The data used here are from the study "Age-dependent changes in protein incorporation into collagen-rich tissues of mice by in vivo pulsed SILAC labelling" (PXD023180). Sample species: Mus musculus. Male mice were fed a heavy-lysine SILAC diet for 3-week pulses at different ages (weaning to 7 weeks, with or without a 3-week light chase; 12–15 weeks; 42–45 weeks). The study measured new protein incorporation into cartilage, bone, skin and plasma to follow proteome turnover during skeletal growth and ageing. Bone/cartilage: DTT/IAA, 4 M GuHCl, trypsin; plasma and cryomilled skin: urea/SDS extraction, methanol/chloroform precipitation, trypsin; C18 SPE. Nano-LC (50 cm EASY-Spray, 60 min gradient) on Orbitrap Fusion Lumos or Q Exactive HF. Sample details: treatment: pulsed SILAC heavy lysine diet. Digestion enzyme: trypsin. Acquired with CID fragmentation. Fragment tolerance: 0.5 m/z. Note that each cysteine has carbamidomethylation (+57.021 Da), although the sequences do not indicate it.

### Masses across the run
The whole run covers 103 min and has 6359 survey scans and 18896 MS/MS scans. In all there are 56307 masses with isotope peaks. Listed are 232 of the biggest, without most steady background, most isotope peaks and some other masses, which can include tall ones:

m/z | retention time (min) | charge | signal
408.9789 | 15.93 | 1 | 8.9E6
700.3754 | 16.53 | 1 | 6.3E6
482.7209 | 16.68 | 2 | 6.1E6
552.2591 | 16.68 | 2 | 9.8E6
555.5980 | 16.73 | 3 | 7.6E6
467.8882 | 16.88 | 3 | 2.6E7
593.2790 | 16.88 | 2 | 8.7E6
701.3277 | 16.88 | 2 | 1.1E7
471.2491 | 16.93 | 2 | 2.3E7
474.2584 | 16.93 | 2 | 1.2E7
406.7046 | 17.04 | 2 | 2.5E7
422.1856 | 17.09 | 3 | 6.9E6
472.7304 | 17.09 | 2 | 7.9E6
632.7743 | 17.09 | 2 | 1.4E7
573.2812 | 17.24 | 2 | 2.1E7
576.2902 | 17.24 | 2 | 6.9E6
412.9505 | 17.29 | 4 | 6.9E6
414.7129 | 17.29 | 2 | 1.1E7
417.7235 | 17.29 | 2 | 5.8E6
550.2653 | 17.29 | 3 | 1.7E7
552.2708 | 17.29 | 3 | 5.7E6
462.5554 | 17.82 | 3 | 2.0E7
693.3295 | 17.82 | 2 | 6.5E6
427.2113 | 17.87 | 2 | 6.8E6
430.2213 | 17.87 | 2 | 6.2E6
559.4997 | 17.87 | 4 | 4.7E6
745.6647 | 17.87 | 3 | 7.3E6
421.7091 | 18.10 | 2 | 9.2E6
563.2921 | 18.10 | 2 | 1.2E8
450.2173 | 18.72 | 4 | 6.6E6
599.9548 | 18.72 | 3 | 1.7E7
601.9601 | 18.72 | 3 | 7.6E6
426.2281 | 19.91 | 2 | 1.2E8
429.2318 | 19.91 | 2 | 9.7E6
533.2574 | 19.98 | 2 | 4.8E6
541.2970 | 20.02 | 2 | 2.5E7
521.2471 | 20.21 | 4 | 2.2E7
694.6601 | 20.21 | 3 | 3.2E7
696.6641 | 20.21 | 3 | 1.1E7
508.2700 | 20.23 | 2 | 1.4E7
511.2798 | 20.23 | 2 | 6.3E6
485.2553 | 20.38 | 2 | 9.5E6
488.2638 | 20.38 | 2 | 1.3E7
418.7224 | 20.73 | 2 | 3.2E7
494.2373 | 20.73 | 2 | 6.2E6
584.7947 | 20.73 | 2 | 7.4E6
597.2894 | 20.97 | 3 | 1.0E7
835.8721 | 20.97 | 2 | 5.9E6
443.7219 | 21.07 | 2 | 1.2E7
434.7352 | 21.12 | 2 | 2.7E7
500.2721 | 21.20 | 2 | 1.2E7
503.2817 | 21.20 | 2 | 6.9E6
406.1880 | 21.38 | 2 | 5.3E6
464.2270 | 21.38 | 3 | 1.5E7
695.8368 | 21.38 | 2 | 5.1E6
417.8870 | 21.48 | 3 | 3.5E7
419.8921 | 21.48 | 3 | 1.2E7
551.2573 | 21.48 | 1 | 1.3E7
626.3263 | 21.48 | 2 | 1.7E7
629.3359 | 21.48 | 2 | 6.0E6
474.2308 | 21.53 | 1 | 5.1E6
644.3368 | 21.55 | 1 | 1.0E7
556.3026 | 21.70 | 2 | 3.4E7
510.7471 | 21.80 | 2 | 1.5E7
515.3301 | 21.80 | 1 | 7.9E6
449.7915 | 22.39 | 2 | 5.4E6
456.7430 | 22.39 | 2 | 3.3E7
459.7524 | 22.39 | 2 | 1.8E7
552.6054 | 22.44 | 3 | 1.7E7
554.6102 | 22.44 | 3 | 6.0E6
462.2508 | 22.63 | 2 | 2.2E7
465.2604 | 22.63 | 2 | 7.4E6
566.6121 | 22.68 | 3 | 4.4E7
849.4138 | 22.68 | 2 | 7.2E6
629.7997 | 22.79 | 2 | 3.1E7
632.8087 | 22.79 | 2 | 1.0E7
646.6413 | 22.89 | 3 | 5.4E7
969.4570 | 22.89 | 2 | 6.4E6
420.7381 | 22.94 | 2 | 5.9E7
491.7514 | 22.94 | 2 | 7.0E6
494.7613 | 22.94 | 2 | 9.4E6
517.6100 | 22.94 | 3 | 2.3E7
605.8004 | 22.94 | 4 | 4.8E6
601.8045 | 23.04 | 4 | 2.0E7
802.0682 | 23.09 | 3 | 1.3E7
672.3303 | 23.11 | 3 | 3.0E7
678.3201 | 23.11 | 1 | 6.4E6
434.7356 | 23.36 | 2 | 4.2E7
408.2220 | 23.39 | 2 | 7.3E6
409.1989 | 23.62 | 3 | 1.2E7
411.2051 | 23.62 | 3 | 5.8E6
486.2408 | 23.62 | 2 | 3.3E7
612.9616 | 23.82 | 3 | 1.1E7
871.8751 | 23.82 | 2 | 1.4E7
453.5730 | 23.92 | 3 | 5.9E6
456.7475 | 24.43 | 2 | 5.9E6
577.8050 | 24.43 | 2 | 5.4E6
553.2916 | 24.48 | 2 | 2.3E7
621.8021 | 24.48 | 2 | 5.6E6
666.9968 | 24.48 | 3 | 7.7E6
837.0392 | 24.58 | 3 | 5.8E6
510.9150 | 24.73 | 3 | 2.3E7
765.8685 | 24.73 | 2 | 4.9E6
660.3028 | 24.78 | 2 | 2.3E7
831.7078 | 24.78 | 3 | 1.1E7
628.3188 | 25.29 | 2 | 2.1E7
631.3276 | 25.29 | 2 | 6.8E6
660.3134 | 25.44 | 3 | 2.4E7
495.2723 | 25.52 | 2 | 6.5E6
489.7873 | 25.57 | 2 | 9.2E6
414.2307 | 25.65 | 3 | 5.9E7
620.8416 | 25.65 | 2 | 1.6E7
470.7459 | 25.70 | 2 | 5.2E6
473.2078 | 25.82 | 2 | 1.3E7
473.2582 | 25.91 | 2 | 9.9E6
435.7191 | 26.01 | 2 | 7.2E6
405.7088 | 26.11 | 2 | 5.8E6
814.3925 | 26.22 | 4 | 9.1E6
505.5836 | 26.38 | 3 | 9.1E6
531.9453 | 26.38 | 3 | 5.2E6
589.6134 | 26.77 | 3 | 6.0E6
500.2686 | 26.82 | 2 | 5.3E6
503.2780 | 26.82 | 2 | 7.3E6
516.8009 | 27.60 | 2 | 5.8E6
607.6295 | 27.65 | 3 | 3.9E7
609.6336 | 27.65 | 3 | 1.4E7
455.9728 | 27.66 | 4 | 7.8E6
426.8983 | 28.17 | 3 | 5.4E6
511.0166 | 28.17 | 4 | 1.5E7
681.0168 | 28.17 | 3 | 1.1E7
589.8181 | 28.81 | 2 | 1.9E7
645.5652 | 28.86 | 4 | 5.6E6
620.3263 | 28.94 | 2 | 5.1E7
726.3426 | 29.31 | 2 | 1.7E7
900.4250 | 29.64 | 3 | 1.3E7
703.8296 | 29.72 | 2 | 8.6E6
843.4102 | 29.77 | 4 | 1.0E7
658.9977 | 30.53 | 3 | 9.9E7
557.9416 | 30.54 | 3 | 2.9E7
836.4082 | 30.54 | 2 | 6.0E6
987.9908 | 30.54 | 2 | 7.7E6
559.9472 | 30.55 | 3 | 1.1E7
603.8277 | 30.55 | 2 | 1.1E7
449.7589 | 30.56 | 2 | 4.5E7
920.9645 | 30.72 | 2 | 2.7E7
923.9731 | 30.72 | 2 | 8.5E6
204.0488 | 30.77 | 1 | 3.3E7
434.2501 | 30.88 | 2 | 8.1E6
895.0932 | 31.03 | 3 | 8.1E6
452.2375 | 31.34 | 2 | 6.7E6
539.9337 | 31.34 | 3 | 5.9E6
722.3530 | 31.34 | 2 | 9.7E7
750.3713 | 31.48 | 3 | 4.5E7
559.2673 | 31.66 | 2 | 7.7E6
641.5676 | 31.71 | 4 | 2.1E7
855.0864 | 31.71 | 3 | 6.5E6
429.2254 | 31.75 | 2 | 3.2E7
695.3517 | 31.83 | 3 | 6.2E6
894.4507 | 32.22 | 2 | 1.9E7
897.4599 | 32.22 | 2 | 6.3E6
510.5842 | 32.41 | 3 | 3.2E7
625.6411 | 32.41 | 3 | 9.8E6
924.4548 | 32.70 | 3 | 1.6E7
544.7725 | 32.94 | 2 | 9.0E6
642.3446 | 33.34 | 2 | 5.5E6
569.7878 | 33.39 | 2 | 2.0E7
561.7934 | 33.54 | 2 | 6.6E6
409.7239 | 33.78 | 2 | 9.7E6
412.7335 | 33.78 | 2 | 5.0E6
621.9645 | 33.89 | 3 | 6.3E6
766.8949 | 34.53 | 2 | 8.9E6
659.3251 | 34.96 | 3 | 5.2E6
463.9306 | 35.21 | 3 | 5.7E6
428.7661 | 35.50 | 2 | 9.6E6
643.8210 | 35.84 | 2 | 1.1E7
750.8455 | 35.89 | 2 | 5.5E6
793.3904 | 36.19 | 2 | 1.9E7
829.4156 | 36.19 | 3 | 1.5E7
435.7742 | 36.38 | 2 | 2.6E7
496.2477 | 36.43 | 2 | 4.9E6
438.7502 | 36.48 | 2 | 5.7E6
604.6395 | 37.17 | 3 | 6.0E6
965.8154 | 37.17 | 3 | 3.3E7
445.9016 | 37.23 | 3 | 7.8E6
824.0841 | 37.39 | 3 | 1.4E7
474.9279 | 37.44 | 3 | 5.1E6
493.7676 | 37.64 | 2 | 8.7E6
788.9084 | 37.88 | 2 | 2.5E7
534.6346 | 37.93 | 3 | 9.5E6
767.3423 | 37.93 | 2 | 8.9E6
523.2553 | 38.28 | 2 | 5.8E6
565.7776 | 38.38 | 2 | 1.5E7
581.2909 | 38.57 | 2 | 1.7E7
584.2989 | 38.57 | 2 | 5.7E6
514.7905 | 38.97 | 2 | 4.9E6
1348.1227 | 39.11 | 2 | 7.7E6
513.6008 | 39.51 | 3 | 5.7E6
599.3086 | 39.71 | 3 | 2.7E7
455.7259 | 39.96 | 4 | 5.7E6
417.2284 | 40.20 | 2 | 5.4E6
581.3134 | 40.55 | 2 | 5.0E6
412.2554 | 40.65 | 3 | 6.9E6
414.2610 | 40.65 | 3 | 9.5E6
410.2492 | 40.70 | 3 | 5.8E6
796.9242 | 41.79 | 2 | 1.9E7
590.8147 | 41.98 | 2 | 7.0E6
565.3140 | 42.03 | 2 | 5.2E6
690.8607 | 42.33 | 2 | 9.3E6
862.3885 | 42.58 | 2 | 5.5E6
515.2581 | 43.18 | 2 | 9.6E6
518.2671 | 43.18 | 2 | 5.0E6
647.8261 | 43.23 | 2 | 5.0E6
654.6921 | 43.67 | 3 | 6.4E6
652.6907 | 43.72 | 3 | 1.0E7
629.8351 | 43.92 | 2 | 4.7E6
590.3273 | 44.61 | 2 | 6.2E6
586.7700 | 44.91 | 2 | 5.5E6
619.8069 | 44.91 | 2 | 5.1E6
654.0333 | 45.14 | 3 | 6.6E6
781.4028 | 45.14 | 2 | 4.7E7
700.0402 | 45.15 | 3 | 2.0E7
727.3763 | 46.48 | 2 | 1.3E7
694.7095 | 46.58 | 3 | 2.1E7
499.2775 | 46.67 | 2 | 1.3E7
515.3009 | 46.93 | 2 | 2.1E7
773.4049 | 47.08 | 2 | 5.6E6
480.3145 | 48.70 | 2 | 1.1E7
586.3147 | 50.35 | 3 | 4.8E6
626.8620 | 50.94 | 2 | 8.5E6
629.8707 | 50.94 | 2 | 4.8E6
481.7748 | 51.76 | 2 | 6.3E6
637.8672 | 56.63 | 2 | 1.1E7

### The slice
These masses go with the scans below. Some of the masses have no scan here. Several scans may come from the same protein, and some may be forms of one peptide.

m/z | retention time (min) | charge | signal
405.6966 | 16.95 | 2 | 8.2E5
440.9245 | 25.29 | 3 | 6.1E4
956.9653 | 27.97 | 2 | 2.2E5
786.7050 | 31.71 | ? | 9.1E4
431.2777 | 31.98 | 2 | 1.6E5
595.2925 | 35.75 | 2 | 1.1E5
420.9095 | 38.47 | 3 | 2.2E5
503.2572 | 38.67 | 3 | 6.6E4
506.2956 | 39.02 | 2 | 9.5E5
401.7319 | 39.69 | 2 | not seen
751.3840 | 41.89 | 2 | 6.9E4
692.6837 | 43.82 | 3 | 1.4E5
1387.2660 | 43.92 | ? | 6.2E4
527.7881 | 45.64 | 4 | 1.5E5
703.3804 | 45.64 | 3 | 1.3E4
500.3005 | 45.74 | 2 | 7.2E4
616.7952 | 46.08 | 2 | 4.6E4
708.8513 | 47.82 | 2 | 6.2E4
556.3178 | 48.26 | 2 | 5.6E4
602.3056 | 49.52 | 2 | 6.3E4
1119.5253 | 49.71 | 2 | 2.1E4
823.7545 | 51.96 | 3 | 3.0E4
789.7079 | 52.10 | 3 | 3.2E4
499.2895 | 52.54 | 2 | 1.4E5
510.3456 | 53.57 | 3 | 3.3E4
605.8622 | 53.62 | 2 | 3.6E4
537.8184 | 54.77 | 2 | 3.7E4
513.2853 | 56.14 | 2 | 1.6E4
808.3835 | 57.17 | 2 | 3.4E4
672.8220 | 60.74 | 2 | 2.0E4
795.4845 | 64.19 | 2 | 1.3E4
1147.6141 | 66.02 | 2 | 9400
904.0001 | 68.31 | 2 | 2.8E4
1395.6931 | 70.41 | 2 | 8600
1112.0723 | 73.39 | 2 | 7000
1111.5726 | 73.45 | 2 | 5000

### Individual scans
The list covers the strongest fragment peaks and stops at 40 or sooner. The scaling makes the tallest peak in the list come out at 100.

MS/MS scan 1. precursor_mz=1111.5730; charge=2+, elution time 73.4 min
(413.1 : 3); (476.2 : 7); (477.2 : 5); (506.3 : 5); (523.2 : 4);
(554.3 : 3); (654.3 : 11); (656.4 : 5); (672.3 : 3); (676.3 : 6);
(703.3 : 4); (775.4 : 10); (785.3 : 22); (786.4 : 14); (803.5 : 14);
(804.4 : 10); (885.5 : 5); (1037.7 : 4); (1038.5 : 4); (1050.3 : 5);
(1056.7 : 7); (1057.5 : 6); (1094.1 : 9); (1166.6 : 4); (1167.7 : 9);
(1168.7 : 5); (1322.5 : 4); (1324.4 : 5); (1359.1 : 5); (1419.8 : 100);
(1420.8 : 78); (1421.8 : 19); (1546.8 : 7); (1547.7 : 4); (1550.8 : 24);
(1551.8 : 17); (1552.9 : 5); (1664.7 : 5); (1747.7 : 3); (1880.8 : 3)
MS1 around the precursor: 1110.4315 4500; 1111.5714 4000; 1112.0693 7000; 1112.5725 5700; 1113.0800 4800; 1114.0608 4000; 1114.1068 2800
Fragment matches: 476.2 y4 | 676.3 y6 | 775.4 y7 | 1037.7 y9 | 1166.6 y10 | 1419.8 y13 | 1550.8 y14 | 672.3 b6 | 803.5 b7 | 1056.7 b10 | 1546.8 b14 | 654.3 b6-18 | 785.3 b7-18 | 1038.5 b10-18 | 1167.7 b11-18 | 1057.5 b10 isotope | 1168.7 b11-18 isotope | 1420.8 y13 isotope | 1547.7 b14 isotope | 1551.8 y14 isotope
Interpretation: TQLTDLMPGVEYVVTVTAER
Conf.: 90%
From: Tenascin XB (Tnxb, A0A5F8MPH8)

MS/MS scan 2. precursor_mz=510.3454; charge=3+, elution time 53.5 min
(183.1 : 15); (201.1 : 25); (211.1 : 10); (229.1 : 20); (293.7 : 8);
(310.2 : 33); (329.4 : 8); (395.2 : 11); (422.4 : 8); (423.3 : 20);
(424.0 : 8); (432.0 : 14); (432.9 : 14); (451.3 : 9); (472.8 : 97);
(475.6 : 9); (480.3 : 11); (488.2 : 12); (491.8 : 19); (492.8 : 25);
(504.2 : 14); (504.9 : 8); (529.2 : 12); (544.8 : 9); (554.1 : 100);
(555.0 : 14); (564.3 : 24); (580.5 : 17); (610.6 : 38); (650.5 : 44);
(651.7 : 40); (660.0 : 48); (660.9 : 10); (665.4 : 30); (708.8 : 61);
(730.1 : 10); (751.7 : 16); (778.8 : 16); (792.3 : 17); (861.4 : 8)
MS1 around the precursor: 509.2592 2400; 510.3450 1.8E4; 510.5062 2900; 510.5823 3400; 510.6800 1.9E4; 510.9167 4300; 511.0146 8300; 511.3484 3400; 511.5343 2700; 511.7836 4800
Fragment matches: 451.3 y4 | 564.3 y5 | 665.4 y6 | 554.1 y10^2 | 610.6 y11^2 | 660.0 y12^2 | 708.8 y13^2 | 472.8 y13^3 | 211.1 b2 | 310.2 b3 | 423.3 b4 | 751.7 b7 | 432.9 b8^2 | 183.1 a2
Interpretation: LPVLPPK(+6)LTLLNAK(+6)
Conf.: 99%
From: Mimecan (Ogn, Q62000)

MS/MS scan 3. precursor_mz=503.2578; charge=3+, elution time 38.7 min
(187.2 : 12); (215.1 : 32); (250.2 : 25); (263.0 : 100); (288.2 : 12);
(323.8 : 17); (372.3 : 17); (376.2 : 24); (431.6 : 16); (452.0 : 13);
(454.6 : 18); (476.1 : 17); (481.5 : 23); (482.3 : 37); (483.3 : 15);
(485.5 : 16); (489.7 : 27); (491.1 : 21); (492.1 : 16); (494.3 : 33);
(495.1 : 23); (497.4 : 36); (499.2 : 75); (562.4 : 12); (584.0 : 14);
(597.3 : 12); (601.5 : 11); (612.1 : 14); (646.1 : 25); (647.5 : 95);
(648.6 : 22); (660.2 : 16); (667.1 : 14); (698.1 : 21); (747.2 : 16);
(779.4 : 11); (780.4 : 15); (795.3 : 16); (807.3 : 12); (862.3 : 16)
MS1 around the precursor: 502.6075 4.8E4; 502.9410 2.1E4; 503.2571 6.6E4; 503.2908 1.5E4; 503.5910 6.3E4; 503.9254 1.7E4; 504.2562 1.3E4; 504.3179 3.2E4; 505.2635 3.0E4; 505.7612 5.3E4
Fragment matches: 288.2 y2 | 499.2 y4 | 250.2 y4^2 | 646.1 y5 | 323.8 y5^2 | 612.1 y10^2 | 647.5 y11^2 | 698.1 y12^2 | 215.1 b2 | 747.2 b7 | 862.3 b8 | 431.6 b8^2 | 187.2 a2 | 497.4 prec-18^3
Interpretation: LTAKDFADM(ox)PNLR
Conf.: 99%
From: Mimecan (Ogn, Q62000)

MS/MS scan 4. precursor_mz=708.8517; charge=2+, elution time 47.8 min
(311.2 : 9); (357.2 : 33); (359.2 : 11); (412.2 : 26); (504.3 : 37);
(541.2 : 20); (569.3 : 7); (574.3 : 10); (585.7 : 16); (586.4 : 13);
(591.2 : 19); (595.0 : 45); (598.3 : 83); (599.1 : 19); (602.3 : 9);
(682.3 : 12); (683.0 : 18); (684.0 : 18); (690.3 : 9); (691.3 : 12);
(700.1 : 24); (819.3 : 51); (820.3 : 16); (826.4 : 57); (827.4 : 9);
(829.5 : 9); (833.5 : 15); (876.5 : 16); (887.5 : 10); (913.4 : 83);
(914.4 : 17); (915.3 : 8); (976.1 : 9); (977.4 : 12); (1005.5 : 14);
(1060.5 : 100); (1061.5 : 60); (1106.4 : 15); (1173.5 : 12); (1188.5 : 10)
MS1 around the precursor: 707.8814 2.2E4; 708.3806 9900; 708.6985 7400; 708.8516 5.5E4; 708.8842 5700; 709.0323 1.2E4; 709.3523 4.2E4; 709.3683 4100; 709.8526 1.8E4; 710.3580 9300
Fragment matches: 311.2 y3 | 412.2 y4 | 541.2 y5 | 598.3 y6 | 826.4 y8 | 913.4 y9 | 1060.5 y10 | 1188.5 y11 | 595.0 y11^2 | 357.2 b3 | 504.3 b4 | 591.2 b5 | 819.3 b7 | 876.5 b8 | 1005.5 b9 | 1106.4 b10 | 585.7 y11-18^2 | 574.3 b5-17 | 977.4 a9 | 700.1 prec-18^2 | 599.1 y6 isotope | 820.3 b7 isotope | 827.4 y8 isotope | 914.4 y9 isotope | 1061.5 y10 isotope
Interpretation: DLQFSDIGETSAK(+6)
Conf.: 99%
From: Tenascin XB (Tnxb, A0A5F8MPH8)

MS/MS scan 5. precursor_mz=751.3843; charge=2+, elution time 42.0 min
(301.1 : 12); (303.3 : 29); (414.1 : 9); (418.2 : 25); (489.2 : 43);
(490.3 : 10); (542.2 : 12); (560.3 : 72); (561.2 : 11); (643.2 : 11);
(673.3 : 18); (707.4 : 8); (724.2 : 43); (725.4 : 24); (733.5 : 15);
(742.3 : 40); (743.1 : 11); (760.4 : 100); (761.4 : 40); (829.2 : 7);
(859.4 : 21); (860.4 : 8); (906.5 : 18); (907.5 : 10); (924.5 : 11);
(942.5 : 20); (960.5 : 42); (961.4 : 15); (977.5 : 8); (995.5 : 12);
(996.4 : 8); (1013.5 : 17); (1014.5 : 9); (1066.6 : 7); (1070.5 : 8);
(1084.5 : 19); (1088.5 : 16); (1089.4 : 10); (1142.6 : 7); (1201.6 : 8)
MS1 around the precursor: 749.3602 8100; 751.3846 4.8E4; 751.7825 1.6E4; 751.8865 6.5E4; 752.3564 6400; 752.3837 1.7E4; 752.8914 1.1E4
Fragment matches: 303.3 y2 | 418.2 y3 | 489.2 y4 | 560.3 y5 | 673.3 y6 | 760.4 y7 | 859.4 y8 | 960.5 y9 | 1088.5 y10 | 1201.6 y11 | 301.1 b3 | 414.1 b4 | 542.2 b5 | 643.2 b6 | 942.5 b9 | 1013.5 b10 | 1084.5 b11 | 1070.5 y10-18 | 924.5 b9-18 | 995.5 b10-18 | 1066.6 b11-18 | 490.3 y4 isotope | 561.2 y5 isotope | 761.4 y7 isotope | 860.4 y8 isotope | 961.4 y9 isotope | 1014.5 b10 isotope | 1089.4 y10 isotope
Interpretation: DGQLQTVSLAADQR
Conf.: 99%
From: Tenascin XB (Tnxb, A0A5F8MPH8)

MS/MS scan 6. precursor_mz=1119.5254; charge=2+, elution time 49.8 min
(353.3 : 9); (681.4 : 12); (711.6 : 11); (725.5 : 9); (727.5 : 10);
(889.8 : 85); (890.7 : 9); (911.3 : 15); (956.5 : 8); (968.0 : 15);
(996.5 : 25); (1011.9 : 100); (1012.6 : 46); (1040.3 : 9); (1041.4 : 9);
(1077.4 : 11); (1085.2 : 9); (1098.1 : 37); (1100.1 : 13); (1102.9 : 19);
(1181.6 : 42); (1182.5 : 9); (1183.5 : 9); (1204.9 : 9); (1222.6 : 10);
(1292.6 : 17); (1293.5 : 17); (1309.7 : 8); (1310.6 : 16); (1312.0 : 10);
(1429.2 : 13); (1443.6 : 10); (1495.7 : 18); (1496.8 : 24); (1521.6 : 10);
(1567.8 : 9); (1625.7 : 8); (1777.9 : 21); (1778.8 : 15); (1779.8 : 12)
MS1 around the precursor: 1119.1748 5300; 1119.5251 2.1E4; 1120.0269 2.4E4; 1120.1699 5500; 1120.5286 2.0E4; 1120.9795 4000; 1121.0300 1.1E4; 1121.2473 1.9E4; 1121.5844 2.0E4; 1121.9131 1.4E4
Fragment matches: 353.3 y3 | 681.4 y6 | 996.5 y9 | 1181.6 y11 | 1309.7 y12 | 1495.7 y13 | 1777.9 y16 | 889.8 y16^2 | 1011.9 y18^2 | 1292.6 y12-17 | 725.5 b7-18 | 911.3 b8-18 | 1182.5 y11 isotope | 1778.8 y16 isotope
Interpretation: DTPFPNAWQGQGEETQVEAK(+6)
Conf.: 90%
From: Adipocyte enhancer-binding protein 1 (Aebp1, Q640N1)

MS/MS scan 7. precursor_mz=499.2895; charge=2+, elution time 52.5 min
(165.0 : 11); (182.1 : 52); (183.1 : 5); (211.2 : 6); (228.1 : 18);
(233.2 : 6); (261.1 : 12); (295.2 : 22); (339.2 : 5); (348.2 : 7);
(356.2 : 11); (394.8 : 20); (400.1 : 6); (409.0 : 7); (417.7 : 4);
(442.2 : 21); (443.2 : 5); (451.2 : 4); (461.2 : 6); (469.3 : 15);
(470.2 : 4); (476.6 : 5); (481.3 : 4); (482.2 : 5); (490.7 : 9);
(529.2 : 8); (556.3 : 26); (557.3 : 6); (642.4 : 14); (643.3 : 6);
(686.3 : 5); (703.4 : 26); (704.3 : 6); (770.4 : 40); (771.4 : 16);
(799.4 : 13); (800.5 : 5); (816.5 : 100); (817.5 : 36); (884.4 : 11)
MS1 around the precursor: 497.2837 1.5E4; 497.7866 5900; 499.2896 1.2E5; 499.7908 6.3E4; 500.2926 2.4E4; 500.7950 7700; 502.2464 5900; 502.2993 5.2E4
Fragment matches: 182.1 y1 | 295.2 y2 | 442.2 y3 | 529.2 y4 | 642.4 y5 | 770.4 y6 | 884.4 y7 | 228.1 b2 | 356.2 b3 | 469.3 b4 | 556.3 b5 | 703.4 b6 | 816.5 b7 | 165.0 y1-17 | 211.2 b2-17 | 339.2 b3-17 | 686.3 b6-17 | 799.4 b7-17 | 443.2 y3 isotope | 470.2 b4 isotope | 557.3 b5 isotope | 643.3 y5 isotope | 704.3 b6 isotope | 771.4 y6 isotope | 800.5 b7-17 isotope | 817.5 b7 isotope
Interpretation: LNKLSFLY
Conf.: 99%
From: Mimecan (Ogn, Q62000)

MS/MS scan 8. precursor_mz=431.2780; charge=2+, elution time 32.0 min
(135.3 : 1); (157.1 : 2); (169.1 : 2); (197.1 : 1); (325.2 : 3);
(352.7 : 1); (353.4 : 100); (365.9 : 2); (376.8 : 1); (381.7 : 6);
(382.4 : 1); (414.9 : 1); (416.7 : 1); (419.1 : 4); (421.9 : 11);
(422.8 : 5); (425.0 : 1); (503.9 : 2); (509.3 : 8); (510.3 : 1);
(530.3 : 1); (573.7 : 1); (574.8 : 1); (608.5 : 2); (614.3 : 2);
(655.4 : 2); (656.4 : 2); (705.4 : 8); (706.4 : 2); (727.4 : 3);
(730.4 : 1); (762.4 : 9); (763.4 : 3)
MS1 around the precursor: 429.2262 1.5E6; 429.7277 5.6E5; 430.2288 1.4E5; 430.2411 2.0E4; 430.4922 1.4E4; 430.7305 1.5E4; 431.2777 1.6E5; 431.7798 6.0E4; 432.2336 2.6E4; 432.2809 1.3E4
Fragment matches: 509.3 y5 | 608.5 y6 | 705.4 y7 | 762.4 y8 | 381.7 y8^2 | 325.2 a4 | 353.4 y7^2 or b4 | 510.3 y5 isotope | 706.4 y7 isotope | 763.4 y8 isotope
Interpretation: VGPVSVVAK(+6)
Conf.: 98%
From: Tenascin XB (Tnxb, A0A5F8MPH8)

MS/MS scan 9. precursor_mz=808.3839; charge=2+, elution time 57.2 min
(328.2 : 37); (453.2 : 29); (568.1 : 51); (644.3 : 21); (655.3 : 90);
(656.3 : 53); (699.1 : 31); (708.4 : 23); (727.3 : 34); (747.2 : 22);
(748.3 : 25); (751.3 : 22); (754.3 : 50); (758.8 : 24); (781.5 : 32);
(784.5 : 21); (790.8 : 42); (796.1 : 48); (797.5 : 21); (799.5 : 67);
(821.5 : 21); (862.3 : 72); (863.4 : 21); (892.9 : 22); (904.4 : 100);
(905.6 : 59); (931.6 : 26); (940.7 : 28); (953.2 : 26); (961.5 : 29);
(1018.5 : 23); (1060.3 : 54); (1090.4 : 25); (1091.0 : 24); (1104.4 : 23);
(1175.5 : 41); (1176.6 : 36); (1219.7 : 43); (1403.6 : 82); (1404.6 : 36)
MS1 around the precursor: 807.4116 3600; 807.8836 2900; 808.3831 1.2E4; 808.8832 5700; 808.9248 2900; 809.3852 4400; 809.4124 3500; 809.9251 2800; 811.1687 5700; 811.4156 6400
Fragment matches: 453.2 y3 | 568.1 y4 | 655.3 y5 | 931.6 y7 | 1060.3 y8 | 1175.5 y9 | 1403.6 y11 | 758.8 y12^2 | 328.2 b3 | 961.5 b8 | 799.5 prec-18^2 | 1176.6 y9 isotope | 1404.6 y11 isotope
Interpretation: VIDLDEEFSDNWK(+6)
Conf.: 99%
From: Desmoglein-1-alpha (Dsg1a, Q61495) (or a close relative)

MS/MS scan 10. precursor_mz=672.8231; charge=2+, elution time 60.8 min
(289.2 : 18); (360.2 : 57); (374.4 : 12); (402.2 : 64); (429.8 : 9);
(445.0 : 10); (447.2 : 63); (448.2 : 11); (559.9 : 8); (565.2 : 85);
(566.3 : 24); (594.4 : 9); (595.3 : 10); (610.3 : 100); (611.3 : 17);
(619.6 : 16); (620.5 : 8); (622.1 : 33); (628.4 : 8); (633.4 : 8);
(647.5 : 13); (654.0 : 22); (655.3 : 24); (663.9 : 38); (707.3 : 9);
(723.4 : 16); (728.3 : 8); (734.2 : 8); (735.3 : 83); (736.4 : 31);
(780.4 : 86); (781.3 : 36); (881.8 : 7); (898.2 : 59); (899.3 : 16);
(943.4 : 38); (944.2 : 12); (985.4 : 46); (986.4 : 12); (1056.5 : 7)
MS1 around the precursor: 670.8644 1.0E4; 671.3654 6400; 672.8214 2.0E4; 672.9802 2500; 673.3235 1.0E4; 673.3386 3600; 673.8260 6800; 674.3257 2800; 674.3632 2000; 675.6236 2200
Fragment matches: 360.2 y3 | 447.2 y4 | 610.3 y5 | 723.4 y6 | 780.4 y7 | 943.4 y8 | 1056.5 y9 | 289.2 b2 | 402.2 b3 | 565.2 b4 | 622.1 b5 | 735.3 b6 | 985.4 b8 | 707.3 a6 | 663.9 prec-18^2 | 448.2 y4 isotope | 566.3 b4 isotope | 611.3 y5 isotope | 736.4 b6 isotope | 781.3 y7 isotope | 986.4 b8 isotope
Interpretation: (carb)-MNLYGIYSGQR
Conf.: 90%
From: Tenascin XB (Tnxb, A0A5F8MPH8)

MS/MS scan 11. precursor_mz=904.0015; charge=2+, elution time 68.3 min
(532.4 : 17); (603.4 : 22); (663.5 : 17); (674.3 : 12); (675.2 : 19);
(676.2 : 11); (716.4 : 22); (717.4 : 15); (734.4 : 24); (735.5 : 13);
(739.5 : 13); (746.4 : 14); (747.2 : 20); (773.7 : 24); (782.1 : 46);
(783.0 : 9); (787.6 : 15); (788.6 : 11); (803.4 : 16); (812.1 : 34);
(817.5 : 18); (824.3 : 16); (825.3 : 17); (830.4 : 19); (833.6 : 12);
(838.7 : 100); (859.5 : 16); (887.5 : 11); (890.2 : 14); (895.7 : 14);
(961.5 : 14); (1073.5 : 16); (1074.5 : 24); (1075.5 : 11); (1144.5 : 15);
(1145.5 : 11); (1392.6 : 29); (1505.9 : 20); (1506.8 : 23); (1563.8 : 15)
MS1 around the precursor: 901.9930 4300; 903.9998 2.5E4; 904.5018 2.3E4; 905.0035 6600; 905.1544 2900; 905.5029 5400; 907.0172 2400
Fragment matches: 663.5 y6 | 734.4 y7 | 833.6 y8 | 812.1 y15^2 | 675.2 b6 | 746.4 b7 | 859.5 b8 | 1073.5 b10 | 1144.5 b11 | 1392.6 b13 | 1505.9 b14 | 782.1 b15^2 | 716.4 y7-18 | 838.7 b16^2 or y16-18^2 | 676.2 b6 isotope | 735.5 y7 isotope | 1145.5 b11 isotope | 1506.8 b14 isotope
Interpretation: LAPDYDALDVANK(+6)IGII
Conf.: 99%
From: Large ribosomal subunit protein uL23 (Rpl23a, P62751)

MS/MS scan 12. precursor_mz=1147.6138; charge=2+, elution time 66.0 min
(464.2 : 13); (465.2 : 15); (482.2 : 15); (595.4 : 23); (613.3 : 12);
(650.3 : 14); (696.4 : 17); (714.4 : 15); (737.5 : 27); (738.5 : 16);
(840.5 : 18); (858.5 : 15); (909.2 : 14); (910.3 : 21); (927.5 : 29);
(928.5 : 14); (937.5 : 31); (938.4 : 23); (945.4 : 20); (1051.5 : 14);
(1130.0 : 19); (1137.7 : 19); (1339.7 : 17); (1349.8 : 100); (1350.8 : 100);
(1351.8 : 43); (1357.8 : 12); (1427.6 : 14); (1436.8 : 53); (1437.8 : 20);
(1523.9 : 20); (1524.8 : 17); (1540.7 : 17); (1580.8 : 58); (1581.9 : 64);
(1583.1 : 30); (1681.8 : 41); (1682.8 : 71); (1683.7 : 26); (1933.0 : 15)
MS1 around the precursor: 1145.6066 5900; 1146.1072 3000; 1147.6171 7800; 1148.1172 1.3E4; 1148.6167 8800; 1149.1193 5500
Fragment matches: 650.3 y5 | 737.5 y6 | 937.5 y8 | 1137.7 y10 | 1349.8 y12 | 1436.8 y13 | 1523.9 y14 | 1580.8 y15 | 1681.8 y16 | 613.3 b6 | 714.4 b7 | 858.5 b9 | 1357.8 b14 | 595.4 b6-18 | 696.4 b7-18 | 840.5 b9-18 | 927.5 b10-18 | 1339.7 b14-18 | 738.5 y6 isotope | 928.5 b10-18 isotope | 938.4 y8 isotope | 1350.8 y12 isotope | 1437.8 y13 isotope | 1524.8 y14 isotope | 1581.9 y15 isotope
Interpretation: LGELTVTGSSPDSLSLSWTIPK(+6)
Conf.: 90%
From: Tenascin XB (Tnxb, A0A5F8MPH8)

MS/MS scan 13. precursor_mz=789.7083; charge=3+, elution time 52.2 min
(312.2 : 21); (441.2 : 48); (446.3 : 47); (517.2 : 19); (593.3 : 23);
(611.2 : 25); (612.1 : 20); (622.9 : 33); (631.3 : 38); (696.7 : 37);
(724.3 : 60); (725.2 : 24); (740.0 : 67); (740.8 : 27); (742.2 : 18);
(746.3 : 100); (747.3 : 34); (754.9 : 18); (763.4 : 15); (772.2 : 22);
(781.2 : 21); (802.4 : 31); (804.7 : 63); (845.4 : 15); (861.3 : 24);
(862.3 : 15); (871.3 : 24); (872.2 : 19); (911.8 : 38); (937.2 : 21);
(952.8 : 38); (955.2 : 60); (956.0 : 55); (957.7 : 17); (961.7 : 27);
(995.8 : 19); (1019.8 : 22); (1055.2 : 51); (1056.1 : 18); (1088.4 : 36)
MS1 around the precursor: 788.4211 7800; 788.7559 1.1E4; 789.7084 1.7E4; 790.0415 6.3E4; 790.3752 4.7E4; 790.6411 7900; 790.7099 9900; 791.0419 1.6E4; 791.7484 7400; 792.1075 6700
Fragment matches: 446.3 y4 | 517.2 y5 | 631.3 y6 | 746.3 y7 | 845.4 y8 | 1088.4 y10 | 622.9 y11^2 | 696.7 y12^2 | 740.0 y13^2 | 804.7 y14^2 | 911.8 y16^2 | 955.2 y17^2 | 1019.8 y18^2 | 1055.2 y19^2 | 961.7 b17^2 | 312.2 b3-18 | 742.2 b7-18 | 871.3 b8-18 | 802.4 b14-18^2 | 995.8 b18-18^2 | 861.3 y15^2 or a8 | 747.3 y7 isotope
Interpretation: EEAESTLQ(deam)SFRQDVDNASLAR
Conf.: 90%
Competing matches: EEAESTLQSFRQ(deam)DVDNASLAR, 5%
The peaks do not settle the modification site.
From: Vimentin (Vim, P20152)

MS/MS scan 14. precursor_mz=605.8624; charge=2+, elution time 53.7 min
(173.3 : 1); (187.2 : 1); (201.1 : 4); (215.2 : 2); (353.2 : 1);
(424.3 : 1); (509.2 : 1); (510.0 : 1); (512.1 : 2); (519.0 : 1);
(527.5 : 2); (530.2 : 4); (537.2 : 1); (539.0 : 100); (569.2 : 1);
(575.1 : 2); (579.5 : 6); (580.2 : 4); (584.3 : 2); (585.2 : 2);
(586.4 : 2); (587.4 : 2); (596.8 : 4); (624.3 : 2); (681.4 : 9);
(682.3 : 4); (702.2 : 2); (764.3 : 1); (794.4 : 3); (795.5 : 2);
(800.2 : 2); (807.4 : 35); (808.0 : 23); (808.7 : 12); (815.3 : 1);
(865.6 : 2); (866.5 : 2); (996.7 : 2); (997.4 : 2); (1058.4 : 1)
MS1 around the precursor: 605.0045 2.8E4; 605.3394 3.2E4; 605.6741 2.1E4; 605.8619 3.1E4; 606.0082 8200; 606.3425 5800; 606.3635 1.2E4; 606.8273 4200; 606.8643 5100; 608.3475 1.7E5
Fragment matches: 681.4 y7 | 794.4 y8 | 865.6 y9 | 996.7 y10 | 530.2 b5 | 596.8 prec-18^2 | 682.3 y7 isotope | 866.5 y9 isotope
Interpretation: TLMALGSLAVTK(+6)
Conf.: 90%
From: Transgelin (Tagln, P37804)

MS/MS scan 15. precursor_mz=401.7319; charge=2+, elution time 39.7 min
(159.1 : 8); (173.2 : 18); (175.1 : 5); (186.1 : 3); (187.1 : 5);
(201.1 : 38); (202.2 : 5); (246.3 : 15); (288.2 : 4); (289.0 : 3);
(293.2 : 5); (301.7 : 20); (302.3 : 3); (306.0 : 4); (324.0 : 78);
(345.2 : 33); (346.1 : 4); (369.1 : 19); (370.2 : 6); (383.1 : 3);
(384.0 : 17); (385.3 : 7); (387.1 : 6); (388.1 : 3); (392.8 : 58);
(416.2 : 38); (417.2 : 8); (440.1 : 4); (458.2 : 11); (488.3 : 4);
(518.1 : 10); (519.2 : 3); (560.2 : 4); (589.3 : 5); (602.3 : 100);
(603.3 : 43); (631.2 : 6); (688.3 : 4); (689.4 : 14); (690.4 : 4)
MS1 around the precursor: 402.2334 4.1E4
Fragment matches: 175.1 y1 | 246.3 y2 | 345.2 y3 | 416.2 y4 | 602.3 y5 | 301.7 y5^2 | 689.4 y6 | 201.1 b2 | 387.1 b3 | 458.2 b4 | 369.1 b3-18 | 440.1 b4-18 | 173.2 a2 | 392.8 prec-18^2 | 159.1 immonium W | 417.2 y4 isotope | 603.3 y5 isotope | 690.4 y6 isotope
Interpretation: LSWAVAR
Conf.: 99%
From: Tenascin XB (Tnxb, A0A5F8MPH8)

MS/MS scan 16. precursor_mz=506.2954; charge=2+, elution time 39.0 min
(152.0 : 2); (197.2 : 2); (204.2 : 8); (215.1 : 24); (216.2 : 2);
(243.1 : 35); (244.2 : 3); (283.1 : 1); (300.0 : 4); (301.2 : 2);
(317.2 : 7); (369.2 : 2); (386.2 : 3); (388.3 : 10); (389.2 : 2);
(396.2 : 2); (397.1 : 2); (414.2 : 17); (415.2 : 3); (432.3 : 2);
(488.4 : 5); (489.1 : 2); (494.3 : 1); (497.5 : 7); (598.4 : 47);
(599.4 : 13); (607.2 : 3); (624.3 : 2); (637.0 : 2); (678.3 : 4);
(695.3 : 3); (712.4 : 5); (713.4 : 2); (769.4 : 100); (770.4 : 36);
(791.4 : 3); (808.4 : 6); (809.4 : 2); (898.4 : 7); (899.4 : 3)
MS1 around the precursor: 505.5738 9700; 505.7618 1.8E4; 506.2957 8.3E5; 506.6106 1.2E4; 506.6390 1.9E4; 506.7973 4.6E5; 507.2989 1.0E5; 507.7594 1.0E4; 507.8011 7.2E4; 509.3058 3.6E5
Fragment matches: 204.2 y2 | 317.2 y3 | 388.3 y4 | 598.4 y6 | 712.4 y7 | 769.4 y8 | 898.4 y9 | 243.1 b2 | 300.0 b3 | 414.2 b4 | 624.3 b6 | 695.3 b7 | 808.4 b8 | 397.1 b4-17 | 607.2 b6-17 | 678.3 b7-17 | 791.4 b8-17 | 215.1 a2 | 386.2 a4 | 497.5 prec-18^2 | 389.2 y4 isotope | 415.2 b4 isotope | 599.4 y6 isotope | 713.4 y7 isotope | 770.4 y8 isotope | 809.4 b8 isotope | 899.4 y9 isotope
Interpretation: LEGNPIALGK
Conf.: 99%
From: Mimecan (Ogn, Q62000)

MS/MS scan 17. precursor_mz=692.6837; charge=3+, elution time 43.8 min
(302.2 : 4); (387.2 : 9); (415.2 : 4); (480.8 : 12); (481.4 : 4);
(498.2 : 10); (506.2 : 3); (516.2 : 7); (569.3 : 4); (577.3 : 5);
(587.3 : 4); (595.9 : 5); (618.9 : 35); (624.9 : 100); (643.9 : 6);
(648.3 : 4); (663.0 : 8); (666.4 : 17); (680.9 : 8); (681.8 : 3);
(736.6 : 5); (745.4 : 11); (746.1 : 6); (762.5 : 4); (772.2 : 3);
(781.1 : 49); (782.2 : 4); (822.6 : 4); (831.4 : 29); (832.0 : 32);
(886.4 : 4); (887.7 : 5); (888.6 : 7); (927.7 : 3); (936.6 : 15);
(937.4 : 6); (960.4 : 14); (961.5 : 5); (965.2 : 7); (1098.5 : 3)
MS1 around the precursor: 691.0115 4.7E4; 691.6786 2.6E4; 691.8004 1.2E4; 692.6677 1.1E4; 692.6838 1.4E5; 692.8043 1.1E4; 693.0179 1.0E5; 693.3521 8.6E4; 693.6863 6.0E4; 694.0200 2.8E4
Fragment matches: 506.2 y4 | 577.3 y5 | 648.3 y6 | 762.5 y7 | 960.4 y9 | 480.8 y9^2 | 595.9 y11^2 | 680.9 y13^2 | 781.1 y15^2 | 831.4 y16^2 | 936.6 y18^2 | 624.9 y18^3 | 965.2 y19^2 | 302.2 b3 | 415.2 b4 | 516.2 b5 | 587.3 b6 | 886.4 b9 | 618.9 y18-18^3 | 498.2 b5-18 | 569.3 b6-18 | 1098.5 b11-18 | 387.2 a4 or b8^2 | 961.5 y9 isotope
Interpretation: FGPLTAEGITEPTNAADHTK(+6)
Conf.: 99%
From: Tenascin XB (Tnxb, A0A5F8MPH8)

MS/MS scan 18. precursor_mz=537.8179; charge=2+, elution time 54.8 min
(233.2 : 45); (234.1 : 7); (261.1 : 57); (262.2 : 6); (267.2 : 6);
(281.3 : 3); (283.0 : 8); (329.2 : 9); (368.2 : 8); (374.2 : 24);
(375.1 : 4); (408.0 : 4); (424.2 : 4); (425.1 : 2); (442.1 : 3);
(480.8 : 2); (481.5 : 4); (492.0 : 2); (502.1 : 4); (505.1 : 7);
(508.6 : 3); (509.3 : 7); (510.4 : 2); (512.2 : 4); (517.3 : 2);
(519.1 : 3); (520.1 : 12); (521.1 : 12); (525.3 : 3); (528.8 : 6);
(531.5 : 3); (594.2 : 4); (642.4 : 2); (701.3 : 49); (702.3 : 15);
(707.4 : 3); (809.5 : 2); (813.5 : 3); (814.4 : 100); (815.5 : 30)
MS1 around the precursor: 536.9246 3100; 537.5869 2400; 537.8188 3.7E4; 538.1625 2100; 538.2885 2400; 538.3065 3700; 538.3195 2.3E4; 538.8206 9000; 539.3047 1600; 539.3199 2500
Fragment matches: 267.2 y3 | 368.2 y4 | 701.3 y7 | 814.4 y8 | 261.1 b2 | 374.2 b3 | 594.2 b5 | 707.4 b6 | 233.2 a2 | 509.3 a4 | 528.8 prec-18^2 | 375.1 b3 isotope | 702.3 y7 isotope | 815.5 y8 isotope
Interpretation: FLLYGLTGGK(+6)
Conf.: 98%
From: Tenascin XB (Tnxb, A0A5F8MPH8)

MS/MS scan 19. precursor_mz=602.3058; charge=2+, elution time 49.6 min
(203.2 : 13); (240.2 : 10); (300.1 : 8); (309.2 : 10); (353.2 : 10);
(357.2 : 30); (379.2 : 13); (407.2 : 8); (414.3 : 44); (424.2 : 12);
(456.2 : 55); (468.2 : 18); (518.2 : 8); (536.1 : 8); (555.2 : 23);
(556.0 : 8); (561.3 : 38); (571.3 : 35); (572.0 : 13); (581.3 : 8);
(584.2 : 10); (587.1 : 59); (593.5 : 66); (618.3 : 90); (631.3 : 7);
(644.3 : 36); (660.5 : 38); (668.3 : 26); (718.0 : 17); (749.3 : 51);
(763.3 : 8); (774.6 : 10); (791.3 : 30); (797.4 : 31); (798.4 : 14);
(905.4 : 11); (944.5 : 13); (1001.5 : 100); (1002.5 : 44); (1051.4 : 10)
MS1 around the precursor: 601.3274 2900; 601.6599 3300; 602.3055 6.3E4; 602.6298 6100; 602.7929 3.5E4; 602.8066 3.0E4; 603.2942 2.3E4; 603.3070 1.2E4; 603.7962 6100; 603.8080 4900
Fragment matches: 309.2 y3 | 424.2 y4 | 555.2 y5 | 668.3 y6 | 797.4 y7 | 944.5 y8 | 1001.5 y9 | 203.2 b2 | 536.1 b5 | 1051.4 b10 | 518.2 b5-18 | 631.3 b6-18 | 763.3 b7-17 | 379.2 a4 | 593.5 prec-18^2 | 556.0 y5 isotope | 798.4 y7 isotope | 1002.5 y9 isotope
Interpretation: TTGFELMDGVK(+6)
Conf.: 99%
From: Desmoglein-1-alpha (Dsg1a, Q61495) (or a close relative)

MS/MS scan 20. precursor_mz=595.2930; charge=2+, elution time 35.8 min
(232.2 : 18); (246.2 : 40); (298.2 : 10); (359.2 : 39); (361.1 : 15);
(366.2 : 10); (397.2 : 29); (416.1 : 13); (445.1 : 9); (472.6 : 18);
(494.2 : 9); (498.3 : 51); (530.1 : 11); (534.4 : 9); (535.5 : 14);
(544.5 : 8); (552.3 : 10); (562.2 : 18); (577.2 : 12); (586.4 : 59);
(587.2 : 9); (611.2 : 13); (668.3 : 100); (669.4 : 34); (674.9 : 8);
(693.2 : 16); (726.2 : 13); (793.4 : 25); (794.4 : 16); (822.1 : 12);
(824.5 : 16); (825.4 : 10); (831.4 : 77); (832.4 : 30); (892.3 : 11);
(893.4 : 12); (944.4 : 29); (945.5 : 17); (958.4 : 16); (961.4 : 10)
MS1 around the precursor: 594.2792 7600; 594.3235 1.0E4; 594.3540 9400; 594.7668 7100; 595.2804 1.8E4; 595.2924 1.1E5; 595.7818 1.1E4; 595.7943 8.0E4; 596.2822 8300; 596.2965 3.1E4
Fragment matches: 232.2 y2 | 361.1 y3 | 498.3 y4 | 611.2 y5 | 668.3 y6 | 831.4 y7 | 944.4 y8 | 246.2 b2 | 359.2 b3 | 958.4 b8 | 562.2 b5-17 | 494.2 a4 | 586.4 prec-18^2 | 669.4 y6 isotope | 832.4 y7 isotope | 945.5 y8 isotope
Interpretation: MNLYGLHEGR
Conf.: 99%
From: Tenascin XB (Tnxb, A0A5F8MPH8)

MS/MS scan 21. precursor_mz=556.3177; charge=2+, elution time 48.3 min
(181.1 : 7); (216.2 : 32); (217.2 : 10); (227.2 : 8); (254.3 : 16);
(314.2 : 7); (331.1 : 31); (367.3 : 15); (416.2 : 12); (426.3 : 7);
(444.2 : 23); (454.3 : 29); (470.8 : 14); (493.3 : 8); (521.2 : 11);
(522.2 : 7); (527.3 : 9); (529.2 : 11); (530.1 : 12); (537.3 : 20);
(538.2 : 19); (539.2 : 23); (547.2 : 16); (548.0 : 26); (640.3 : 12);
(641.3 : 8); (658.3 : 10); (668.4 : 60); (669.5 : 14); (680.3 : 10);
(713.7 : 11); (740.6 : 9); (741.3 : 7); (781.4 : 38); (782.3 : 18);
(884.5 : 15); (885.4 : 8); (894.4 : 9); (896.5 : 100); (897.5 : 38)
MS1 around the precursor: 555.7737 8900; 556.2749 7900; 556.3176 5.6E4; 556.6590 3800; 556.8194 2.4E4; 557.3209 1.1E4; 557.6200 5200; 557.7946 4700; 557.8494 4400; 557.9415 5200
Fragment matches: 254.3 y2 | 367.3 y3 | 454.3 y4 | 668.4 y6 | 781.4 y7 | 896.5 y8 | 216.2 b2 | 331.1 b3 | 444.2 b4 | 658.3 b6 | 537.3 y5-18 | 314.2 b3-17 | 426.3 b4-18 | 539.2 b5-18 | 640.3 b6-18 | 416.2 a4 | 547.2 prec-18^2 | 669.5 y6 isotope | 782.3 y7 isotope | 897.5 y8 isotope
Interpretation: SQDLLTSLTK(+6)
Conf.: 99%
From: Cytochrome P450 2F2 (Cyp2f2, P33267)

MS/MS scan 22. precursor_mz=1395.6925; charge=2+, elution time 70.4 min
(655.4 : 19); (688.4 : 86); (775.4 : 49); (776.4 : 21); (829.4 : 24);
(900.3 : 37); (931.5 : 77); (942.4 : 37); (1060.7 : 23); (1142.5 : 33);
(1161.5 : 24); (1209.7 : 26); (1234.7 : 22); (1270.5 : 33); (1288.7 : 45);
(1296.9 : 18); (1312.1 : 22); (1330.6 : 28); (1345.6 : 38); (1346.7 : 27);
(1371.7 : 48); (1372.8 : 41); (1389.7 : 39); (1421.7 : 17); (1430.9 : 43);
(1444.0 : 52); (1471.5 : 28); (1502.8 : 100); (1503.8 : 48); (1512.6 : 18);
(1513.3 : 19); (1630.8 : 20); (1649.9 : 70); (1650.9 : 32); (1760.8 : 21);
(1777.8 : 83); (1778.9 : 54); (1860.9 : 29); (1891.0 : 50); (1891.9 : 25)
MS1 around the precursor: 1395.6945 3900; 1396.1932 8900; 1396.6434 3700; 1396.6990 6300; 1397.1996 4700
Fragment matches: 688.4 y6 | 775.4 y7 | 931.5 y9 | 1060.7 y10 | 1161.5 y11 | 1389.7 y13 | 1502.8 y14 | 1649.9 y15 | 1777.8 y16 | 1891.0 y17 | 1234.7 y22^2 | 1312.1 y24^2 | 900.3 b9 | 1288.7 b12 | 1760.8 y16-17 | 776.4 y7 isotope | 1503.8 y14 isotope | 1650.9 y15 isotope | 1778.9 y16 isotope | 1891.9 y17 isotope
Interpretation: APGPVDAYEIQFIPMTEGVSPPFTAR
Conf.: 90%
From: Tenascin XB (Tnxb, A0A5F8MPH8)

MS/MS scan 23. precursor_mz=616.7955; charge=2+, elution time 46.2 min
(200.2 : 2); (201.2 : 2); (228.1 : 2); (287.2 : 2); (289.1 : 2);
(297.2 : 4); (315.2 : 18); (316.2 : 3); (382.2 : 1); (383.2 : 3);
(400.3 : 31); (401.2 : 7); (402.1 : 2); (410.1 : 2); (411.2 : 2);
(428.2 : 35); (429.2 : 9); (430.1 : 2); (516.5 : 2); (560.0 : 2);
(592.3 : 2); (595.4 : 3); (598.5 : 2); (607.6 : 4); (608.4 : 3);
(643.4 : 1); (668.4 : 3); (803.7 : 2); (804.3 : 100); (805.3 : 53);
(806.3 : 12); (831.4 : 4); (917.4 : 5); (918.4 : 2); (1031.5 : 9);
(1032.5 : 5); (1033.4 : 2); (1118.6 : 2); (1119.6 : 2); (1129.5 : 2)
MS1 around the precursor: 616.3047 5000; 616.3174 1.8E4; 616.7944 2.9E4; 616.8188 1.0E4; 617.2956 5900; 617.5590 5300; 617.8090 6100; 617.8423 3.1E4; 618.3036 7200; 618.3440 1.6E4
Fragment matches: -
Interpretation: unassigned

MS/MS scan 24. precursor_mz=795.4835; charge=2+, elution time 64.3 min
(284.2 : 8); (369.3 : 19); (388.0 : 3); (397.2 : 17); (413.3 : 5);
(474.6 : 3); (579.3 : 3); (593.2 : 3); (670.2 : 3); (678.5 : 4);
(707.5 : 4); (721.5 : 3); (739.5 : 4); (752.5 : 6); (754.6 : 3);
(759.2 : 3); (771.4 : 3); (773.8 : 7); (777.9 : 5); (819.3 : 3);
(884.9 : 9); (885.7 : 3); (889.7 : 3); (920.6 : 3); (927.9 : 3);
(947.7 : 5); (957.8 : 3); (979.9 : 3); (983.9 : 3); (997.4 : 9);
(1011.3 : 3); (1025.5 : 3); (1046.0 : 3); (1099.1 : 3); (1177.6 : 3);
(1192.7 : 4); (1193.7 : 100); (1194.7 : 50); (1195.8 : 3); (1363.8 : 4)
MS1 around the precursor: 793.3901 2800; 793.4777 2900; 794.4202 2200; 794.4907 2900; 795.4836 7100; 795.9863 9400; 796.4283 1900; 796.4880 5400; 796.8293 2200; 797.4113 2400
Fragment matches: 413.3 y3 | 670.2 y5 | 771.4 y6 | 884.9 y7 | 997.4 y8 | 1193.7 y10 | 1363.8 y12 | 284.2 b3 | 397.2 b4 | 593.2 b6 | 920.6 b9 | 1177.6 b11 | 369.3 a4 | 678.5 a7 | 885.7 y7 isotope | 1194.7 y10 isotope
Interpretation: ILGIPVIITEQYPK(+6)
Conf.: 99%
From: Isochorismatase domain-containing protein 1 (Isoc1, Q91V64)

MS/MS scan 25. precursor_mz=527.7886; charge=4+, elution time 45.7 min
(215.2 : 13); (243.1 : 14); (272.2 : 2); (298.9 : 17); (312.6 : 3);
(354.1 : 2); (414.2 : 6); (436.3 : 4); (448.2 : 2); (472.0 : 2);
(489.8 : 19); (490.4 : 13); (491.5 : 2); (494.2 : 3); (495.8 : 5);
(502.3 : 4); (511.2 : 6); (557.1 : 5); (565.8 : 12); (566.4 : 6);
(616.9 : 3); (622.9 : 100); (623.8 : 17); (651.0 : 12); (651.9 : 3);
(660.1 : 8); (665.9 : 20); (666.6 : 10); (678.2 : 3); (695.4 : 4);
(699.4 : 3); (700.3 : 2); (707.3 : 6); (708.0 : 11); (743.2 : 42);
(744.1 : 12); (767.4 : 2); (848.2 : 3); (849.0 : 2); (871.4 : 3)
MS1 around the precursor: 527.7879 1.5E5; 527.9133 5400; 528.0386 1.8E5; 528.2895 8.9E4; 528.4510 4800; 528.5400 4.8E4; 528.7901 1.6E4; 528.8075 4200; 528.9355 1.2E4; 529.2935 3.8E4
Against scan 16, this peptide measures about 1096.55 Da heavier. Shared peaks include scan 16's b2, b4 and b7.
Fragment matches: 767.4 y6 | 651.0 y11^2 | 743.2 y13^2 | 848.2 y15^2 | 665.9 y18^3 | 243.1 b2 | 414.2 b4 | 511.2 b5 | 695.4 b7 | 494.2 b5-17 | 215.2 a2 | 272.2 a3 | 489.8 y8^2 or y13-18^3 | 565.8 b11^2 or y15^3
Interpretation: LEGNPIALGKHPNSFICLK
Conf.: 99%
From: Mimecan (Ogn, Q62000)

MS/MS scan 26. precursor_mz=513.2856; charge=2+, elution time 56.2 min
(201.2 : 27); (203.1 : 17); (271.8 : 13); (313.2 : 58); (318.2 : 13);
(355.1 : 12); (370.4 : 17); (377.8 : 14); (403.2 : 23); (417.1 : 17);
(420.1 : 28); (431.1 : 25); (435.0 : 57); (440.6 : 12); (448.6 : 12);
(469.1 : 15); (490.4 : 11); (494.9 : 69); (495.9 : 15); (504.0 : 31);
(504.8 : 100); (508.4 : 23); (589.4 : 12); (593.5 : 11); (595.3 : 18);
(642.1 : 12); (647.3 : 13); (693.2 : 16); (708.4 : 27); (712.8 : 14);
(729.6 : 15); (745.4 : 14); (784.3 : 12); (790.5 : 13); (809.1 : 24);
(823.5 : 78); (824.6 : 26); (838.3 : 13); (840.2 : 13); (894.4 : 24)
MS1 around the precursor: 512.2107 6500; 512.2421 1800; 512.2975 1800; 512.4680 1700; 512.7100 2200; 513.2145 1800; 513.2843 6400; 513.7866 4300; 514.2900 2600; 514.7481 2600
Fragment matches: 508.4 y4 | 595.3 y5 | 708.4 y6 | 823.5 y7 | 894.4 y8 | 203.1 b2 | 318.2 b3 | 431.1 b4 | 647.3 b6 | 504.0 prec-18^2 | 824.6 y7 isotope
Interpretation: MADLSELLK(+6)
Conf.: 99%
From: Heme oxygenase 2 (Hmox2, O70252)

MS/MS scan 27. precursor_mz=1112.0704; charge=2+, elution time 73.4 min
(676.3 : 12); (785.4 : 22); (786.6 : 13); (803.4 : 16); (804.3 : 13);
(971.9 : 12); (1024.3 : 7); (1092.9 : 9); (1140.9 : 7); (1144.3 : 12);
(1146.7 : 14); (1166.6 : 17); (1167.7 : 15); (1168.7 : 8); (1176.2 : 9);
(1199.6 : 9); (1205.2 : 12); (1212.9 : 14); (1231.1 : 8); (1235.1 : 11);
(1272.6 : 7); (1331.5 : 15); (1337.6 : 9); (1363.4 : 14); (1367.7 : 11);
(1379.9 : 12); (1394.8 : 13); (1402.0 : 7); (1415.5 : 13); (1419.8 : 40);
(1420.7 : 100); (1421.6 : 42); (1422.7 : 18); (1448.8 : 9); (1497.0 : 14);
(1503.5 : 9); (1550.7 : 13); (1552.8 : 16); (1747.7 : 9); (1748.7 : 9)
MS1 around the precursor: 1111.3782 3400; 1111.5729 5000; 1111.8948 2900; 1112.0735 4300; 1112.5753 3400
Fragment matches: 676.3 y6 | 1166.6 y10 | 1419.8 y13 | 1550.7 y14 | 803.4 b7 | 785.4 b7-18 | 786.6 b7-18 isotope | 1167.7 y10 isotope
Interpretation: TQLTDLMPGVEYVVTVTAER at M+1
Conf.: 50%
Competing matches: TQ(deam)LTDLMPGVEYVVTVTAER, 10%; none of these, 40%
The 1 Da shift has two readings: isotope or deamidation.
From: Tenascin XB (Tnxb, A0A5F8MPH8), if the peptide is right

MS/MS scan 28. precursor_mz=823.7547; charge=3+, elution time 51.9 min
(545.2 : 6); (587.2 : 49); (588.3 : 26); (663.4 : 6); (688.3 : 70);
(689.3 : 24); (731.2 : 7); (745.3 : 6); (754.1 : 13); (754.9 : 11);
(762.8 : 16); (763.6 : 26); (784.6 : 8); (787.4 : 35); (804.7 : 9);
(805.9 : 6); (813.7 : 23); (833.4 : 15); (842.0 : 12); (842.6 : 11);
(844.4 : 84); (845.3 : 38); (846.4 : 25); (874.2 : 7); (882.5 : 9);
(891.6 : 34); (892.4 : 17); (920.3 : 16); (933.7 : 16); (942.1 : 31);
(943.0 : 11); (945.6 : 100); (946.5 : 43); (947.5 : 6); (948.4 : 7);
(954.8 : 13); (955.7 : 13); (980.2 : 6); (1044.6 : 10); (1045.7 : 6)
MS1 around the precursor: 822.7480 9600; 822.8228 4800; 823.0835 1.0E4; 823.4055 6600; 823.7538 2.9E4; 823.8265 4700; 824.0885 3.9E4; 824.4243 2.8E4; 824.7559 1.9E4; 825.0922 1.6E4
Fragment matches: 587.2 y5 | 688.3 y6 | 787.4 y7 | 844.4 y8 | 945.6 y9 | 1044.6 y10 | 954.8 y18^2 | 762.8 b14^2 | 813.7 b15^2 | 842.0 b16^2 | 891.6 b17^2 | 942.1 b18^2 | 882.5 b17-18^2 | 588.3 y5 isotope | 689.3 y6 isotope | 845.3 y8 isotope | 946.5 y9 isotope | 1045.7 y10 isotope
Interpretation: EESSEPPRLGELTVTGVTPDSLR
Conf.: 90%
From: Tenascin XB (Tnxb, A0A5F8MPH8)

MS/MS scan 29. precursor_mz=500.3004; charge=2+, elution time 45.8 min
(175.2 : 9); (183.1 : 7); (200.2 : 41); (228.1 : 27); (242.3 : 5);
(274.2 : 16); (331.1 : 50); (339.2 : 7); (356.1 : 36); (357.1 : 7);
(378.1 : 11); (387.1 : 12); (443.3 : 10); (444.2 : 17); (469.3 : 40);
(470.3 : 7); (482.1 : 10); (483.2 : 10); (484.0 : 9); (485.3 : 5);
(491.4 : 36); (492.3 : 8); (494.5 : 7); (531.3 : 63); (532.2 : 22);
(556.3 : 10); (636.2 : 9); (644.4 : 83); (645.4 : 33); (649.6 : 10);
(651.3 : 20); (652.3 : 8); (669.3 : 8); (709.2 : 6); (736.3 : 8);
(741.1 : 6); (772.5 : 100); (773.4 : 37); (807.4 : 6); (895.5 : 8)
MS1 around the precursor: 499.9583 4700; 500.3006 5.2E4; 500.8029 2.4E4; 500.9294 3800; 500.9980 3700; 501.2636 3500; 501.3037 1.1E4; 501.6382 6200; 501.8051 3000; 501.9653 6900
Fragment matches: 175.2 y1 | 274.2 y2 | 331.1 y3 | 444.2 y4 | 531.3 y5 | 644.4 y6 | 772.5 y7 | 443.3 y8^2 | 228.1 b2 | 356.1 b3 | 469.3 b4 | 556.3 b5 | 669.3 b6 | 339.2 b3-17 | 651.3 b6-18 | 709.2 b7-17 | 807.4 b8-18 | 200.2 a2 | 491.4 prec-18^2 | 357.1 b3 isotope | 470.3 b4 isotope | 532.2 y5 isotope | 645.4 y6 isotope | 773.4 y7 isotope
Interpretation: NLQLSIGVR
Conf.: 99%
From: Desmoglein-1-alpha (Dsg1a, Q61495) (or a close relative)

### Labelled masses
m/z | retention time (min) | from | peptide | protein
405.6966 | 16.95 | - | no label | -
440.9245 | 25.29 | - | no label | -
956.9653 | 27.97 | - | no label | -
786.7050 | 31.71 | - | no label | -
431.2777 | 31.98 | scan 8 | VGPVSVVAK(+6) | Tnxb
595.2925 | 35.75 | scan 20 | MNLYGLHEGR | Tnxb
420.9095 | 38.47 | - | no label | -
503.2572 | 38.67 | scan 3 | LTAKDFADM(ox)PNLR | Ogn
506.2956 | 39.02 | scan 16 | LEGNPIALGK | Ogn
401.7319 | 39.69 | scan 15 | LSWAVAR | Tnxb
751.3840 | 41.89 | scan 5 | DGQLQTVSLAADQR | Tnxb
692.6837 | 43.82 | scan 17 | FGPLTAEGITEPTNAADHTK(+6) | Tnxb
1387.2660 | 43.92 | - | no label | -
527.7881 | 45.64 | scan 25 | LEGNPIALGKHPNSFICLK | Ogn
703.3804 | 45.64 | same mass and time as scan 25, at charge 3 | LEGNPIALGKHPNSFICLK | Ogn
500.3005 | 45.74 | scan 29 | NLQLSIGVR | Dsg1a (or a close relative)
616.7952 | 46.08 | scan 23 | no label | -
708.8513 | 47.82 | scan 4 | DLQFSDIGETSAK(+6) | Tnxb
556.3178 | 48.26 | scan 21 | SQDLLTSLTK(+6) | Cyp2f2
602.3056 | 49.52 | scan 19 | TTGFELMDGVK(+6) | Dsg1a (or a close relative)
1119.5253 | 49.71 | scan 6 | DTPFPNAWQGQGEETQVEAK(+6) | Aebp1
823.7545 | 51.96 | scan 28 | EESSEPPRLGELTVTGVTPDSLR | Tnxb
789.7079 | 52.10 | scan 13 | EEAESTLQ(deam)SFRQDVDNASLAR (site uncertain) | Vim
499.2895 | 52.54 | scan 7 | LNKLSFLY | Ogn
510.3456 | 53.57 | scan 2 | LPVLPPK(+6)LTLLNAK(+6) | Ogn
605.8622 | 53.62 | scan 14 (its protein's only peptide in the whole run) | TLMALGSLAVTK(+6) | Tagln (rests on one peptide)
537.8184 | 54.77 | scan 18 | FLLYGLTGGK(+6) | Tnxb
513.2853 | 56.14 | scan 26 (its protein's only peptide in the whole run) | MADLSELLK(+6) | Hmox2 (rests on one peptide)
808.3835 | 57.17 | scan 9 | VIDLDEEFSDNWK(+6) | Dsg1a (or a close relative)
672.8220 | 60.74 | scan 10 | (carb)-MNLYGIYSGQR | Tnxb
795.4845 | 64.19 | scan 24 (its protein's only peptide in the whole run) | ILGIPVIITEQYPK(+6) | Isoc1 (rests on one peptide)
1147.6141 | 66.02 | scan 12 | LGELTVTGSSPDSLSLSWTIPK(+6) | Tnxb
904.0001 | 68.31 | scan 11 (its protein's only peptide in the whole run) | LAPDYDALDVANK(+6)IGII | Rpl23a (rests on one peptide)
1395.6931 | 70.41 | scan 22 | APGPVDAYEIQFIPMTEGVSPPFTAR | Tnxb
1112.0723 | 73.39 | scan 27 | TQLTDLMPGVEYVVTVTAER at M+1 (only a guess) | Tnxb, if the peptide is right
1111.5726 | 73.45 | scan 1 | TQLTDLMPGVEYVVTVTAER | Tnxb

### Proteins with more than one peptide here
- Scans 1, 4, 5, 8, 10, 12, 15, 17, 18, 20, 22 and 28: 12 peptides of Tenascin XB (Tnxb, A0A5F8MPH8). These scans cover residues 759-784, 880-899, 1479-1501, 1561-1569, 2073-2092, 2483-2492, 2582-2592, 2633-2654, 3603-3616, 3631-3640, 3686-3692 and 3873-3885 of its 4356 residues. Scan 27 may belong here too.
- Scans 2, 3, 7, 16 and 25: 5 peptides of Mimecan (Ogn, Q62000). These scans cover residues 134-146, 182-195, 212-219 and 272-290 of its 298 residues.
- Scans 9, 19 and 29: 3 peptides of Desmoglein-1-alpha (Dsg1a, Q61495). These scans cover residues 292-304, 344-352 and 669-679 of its 1057 residues. Each could also come from a close relative.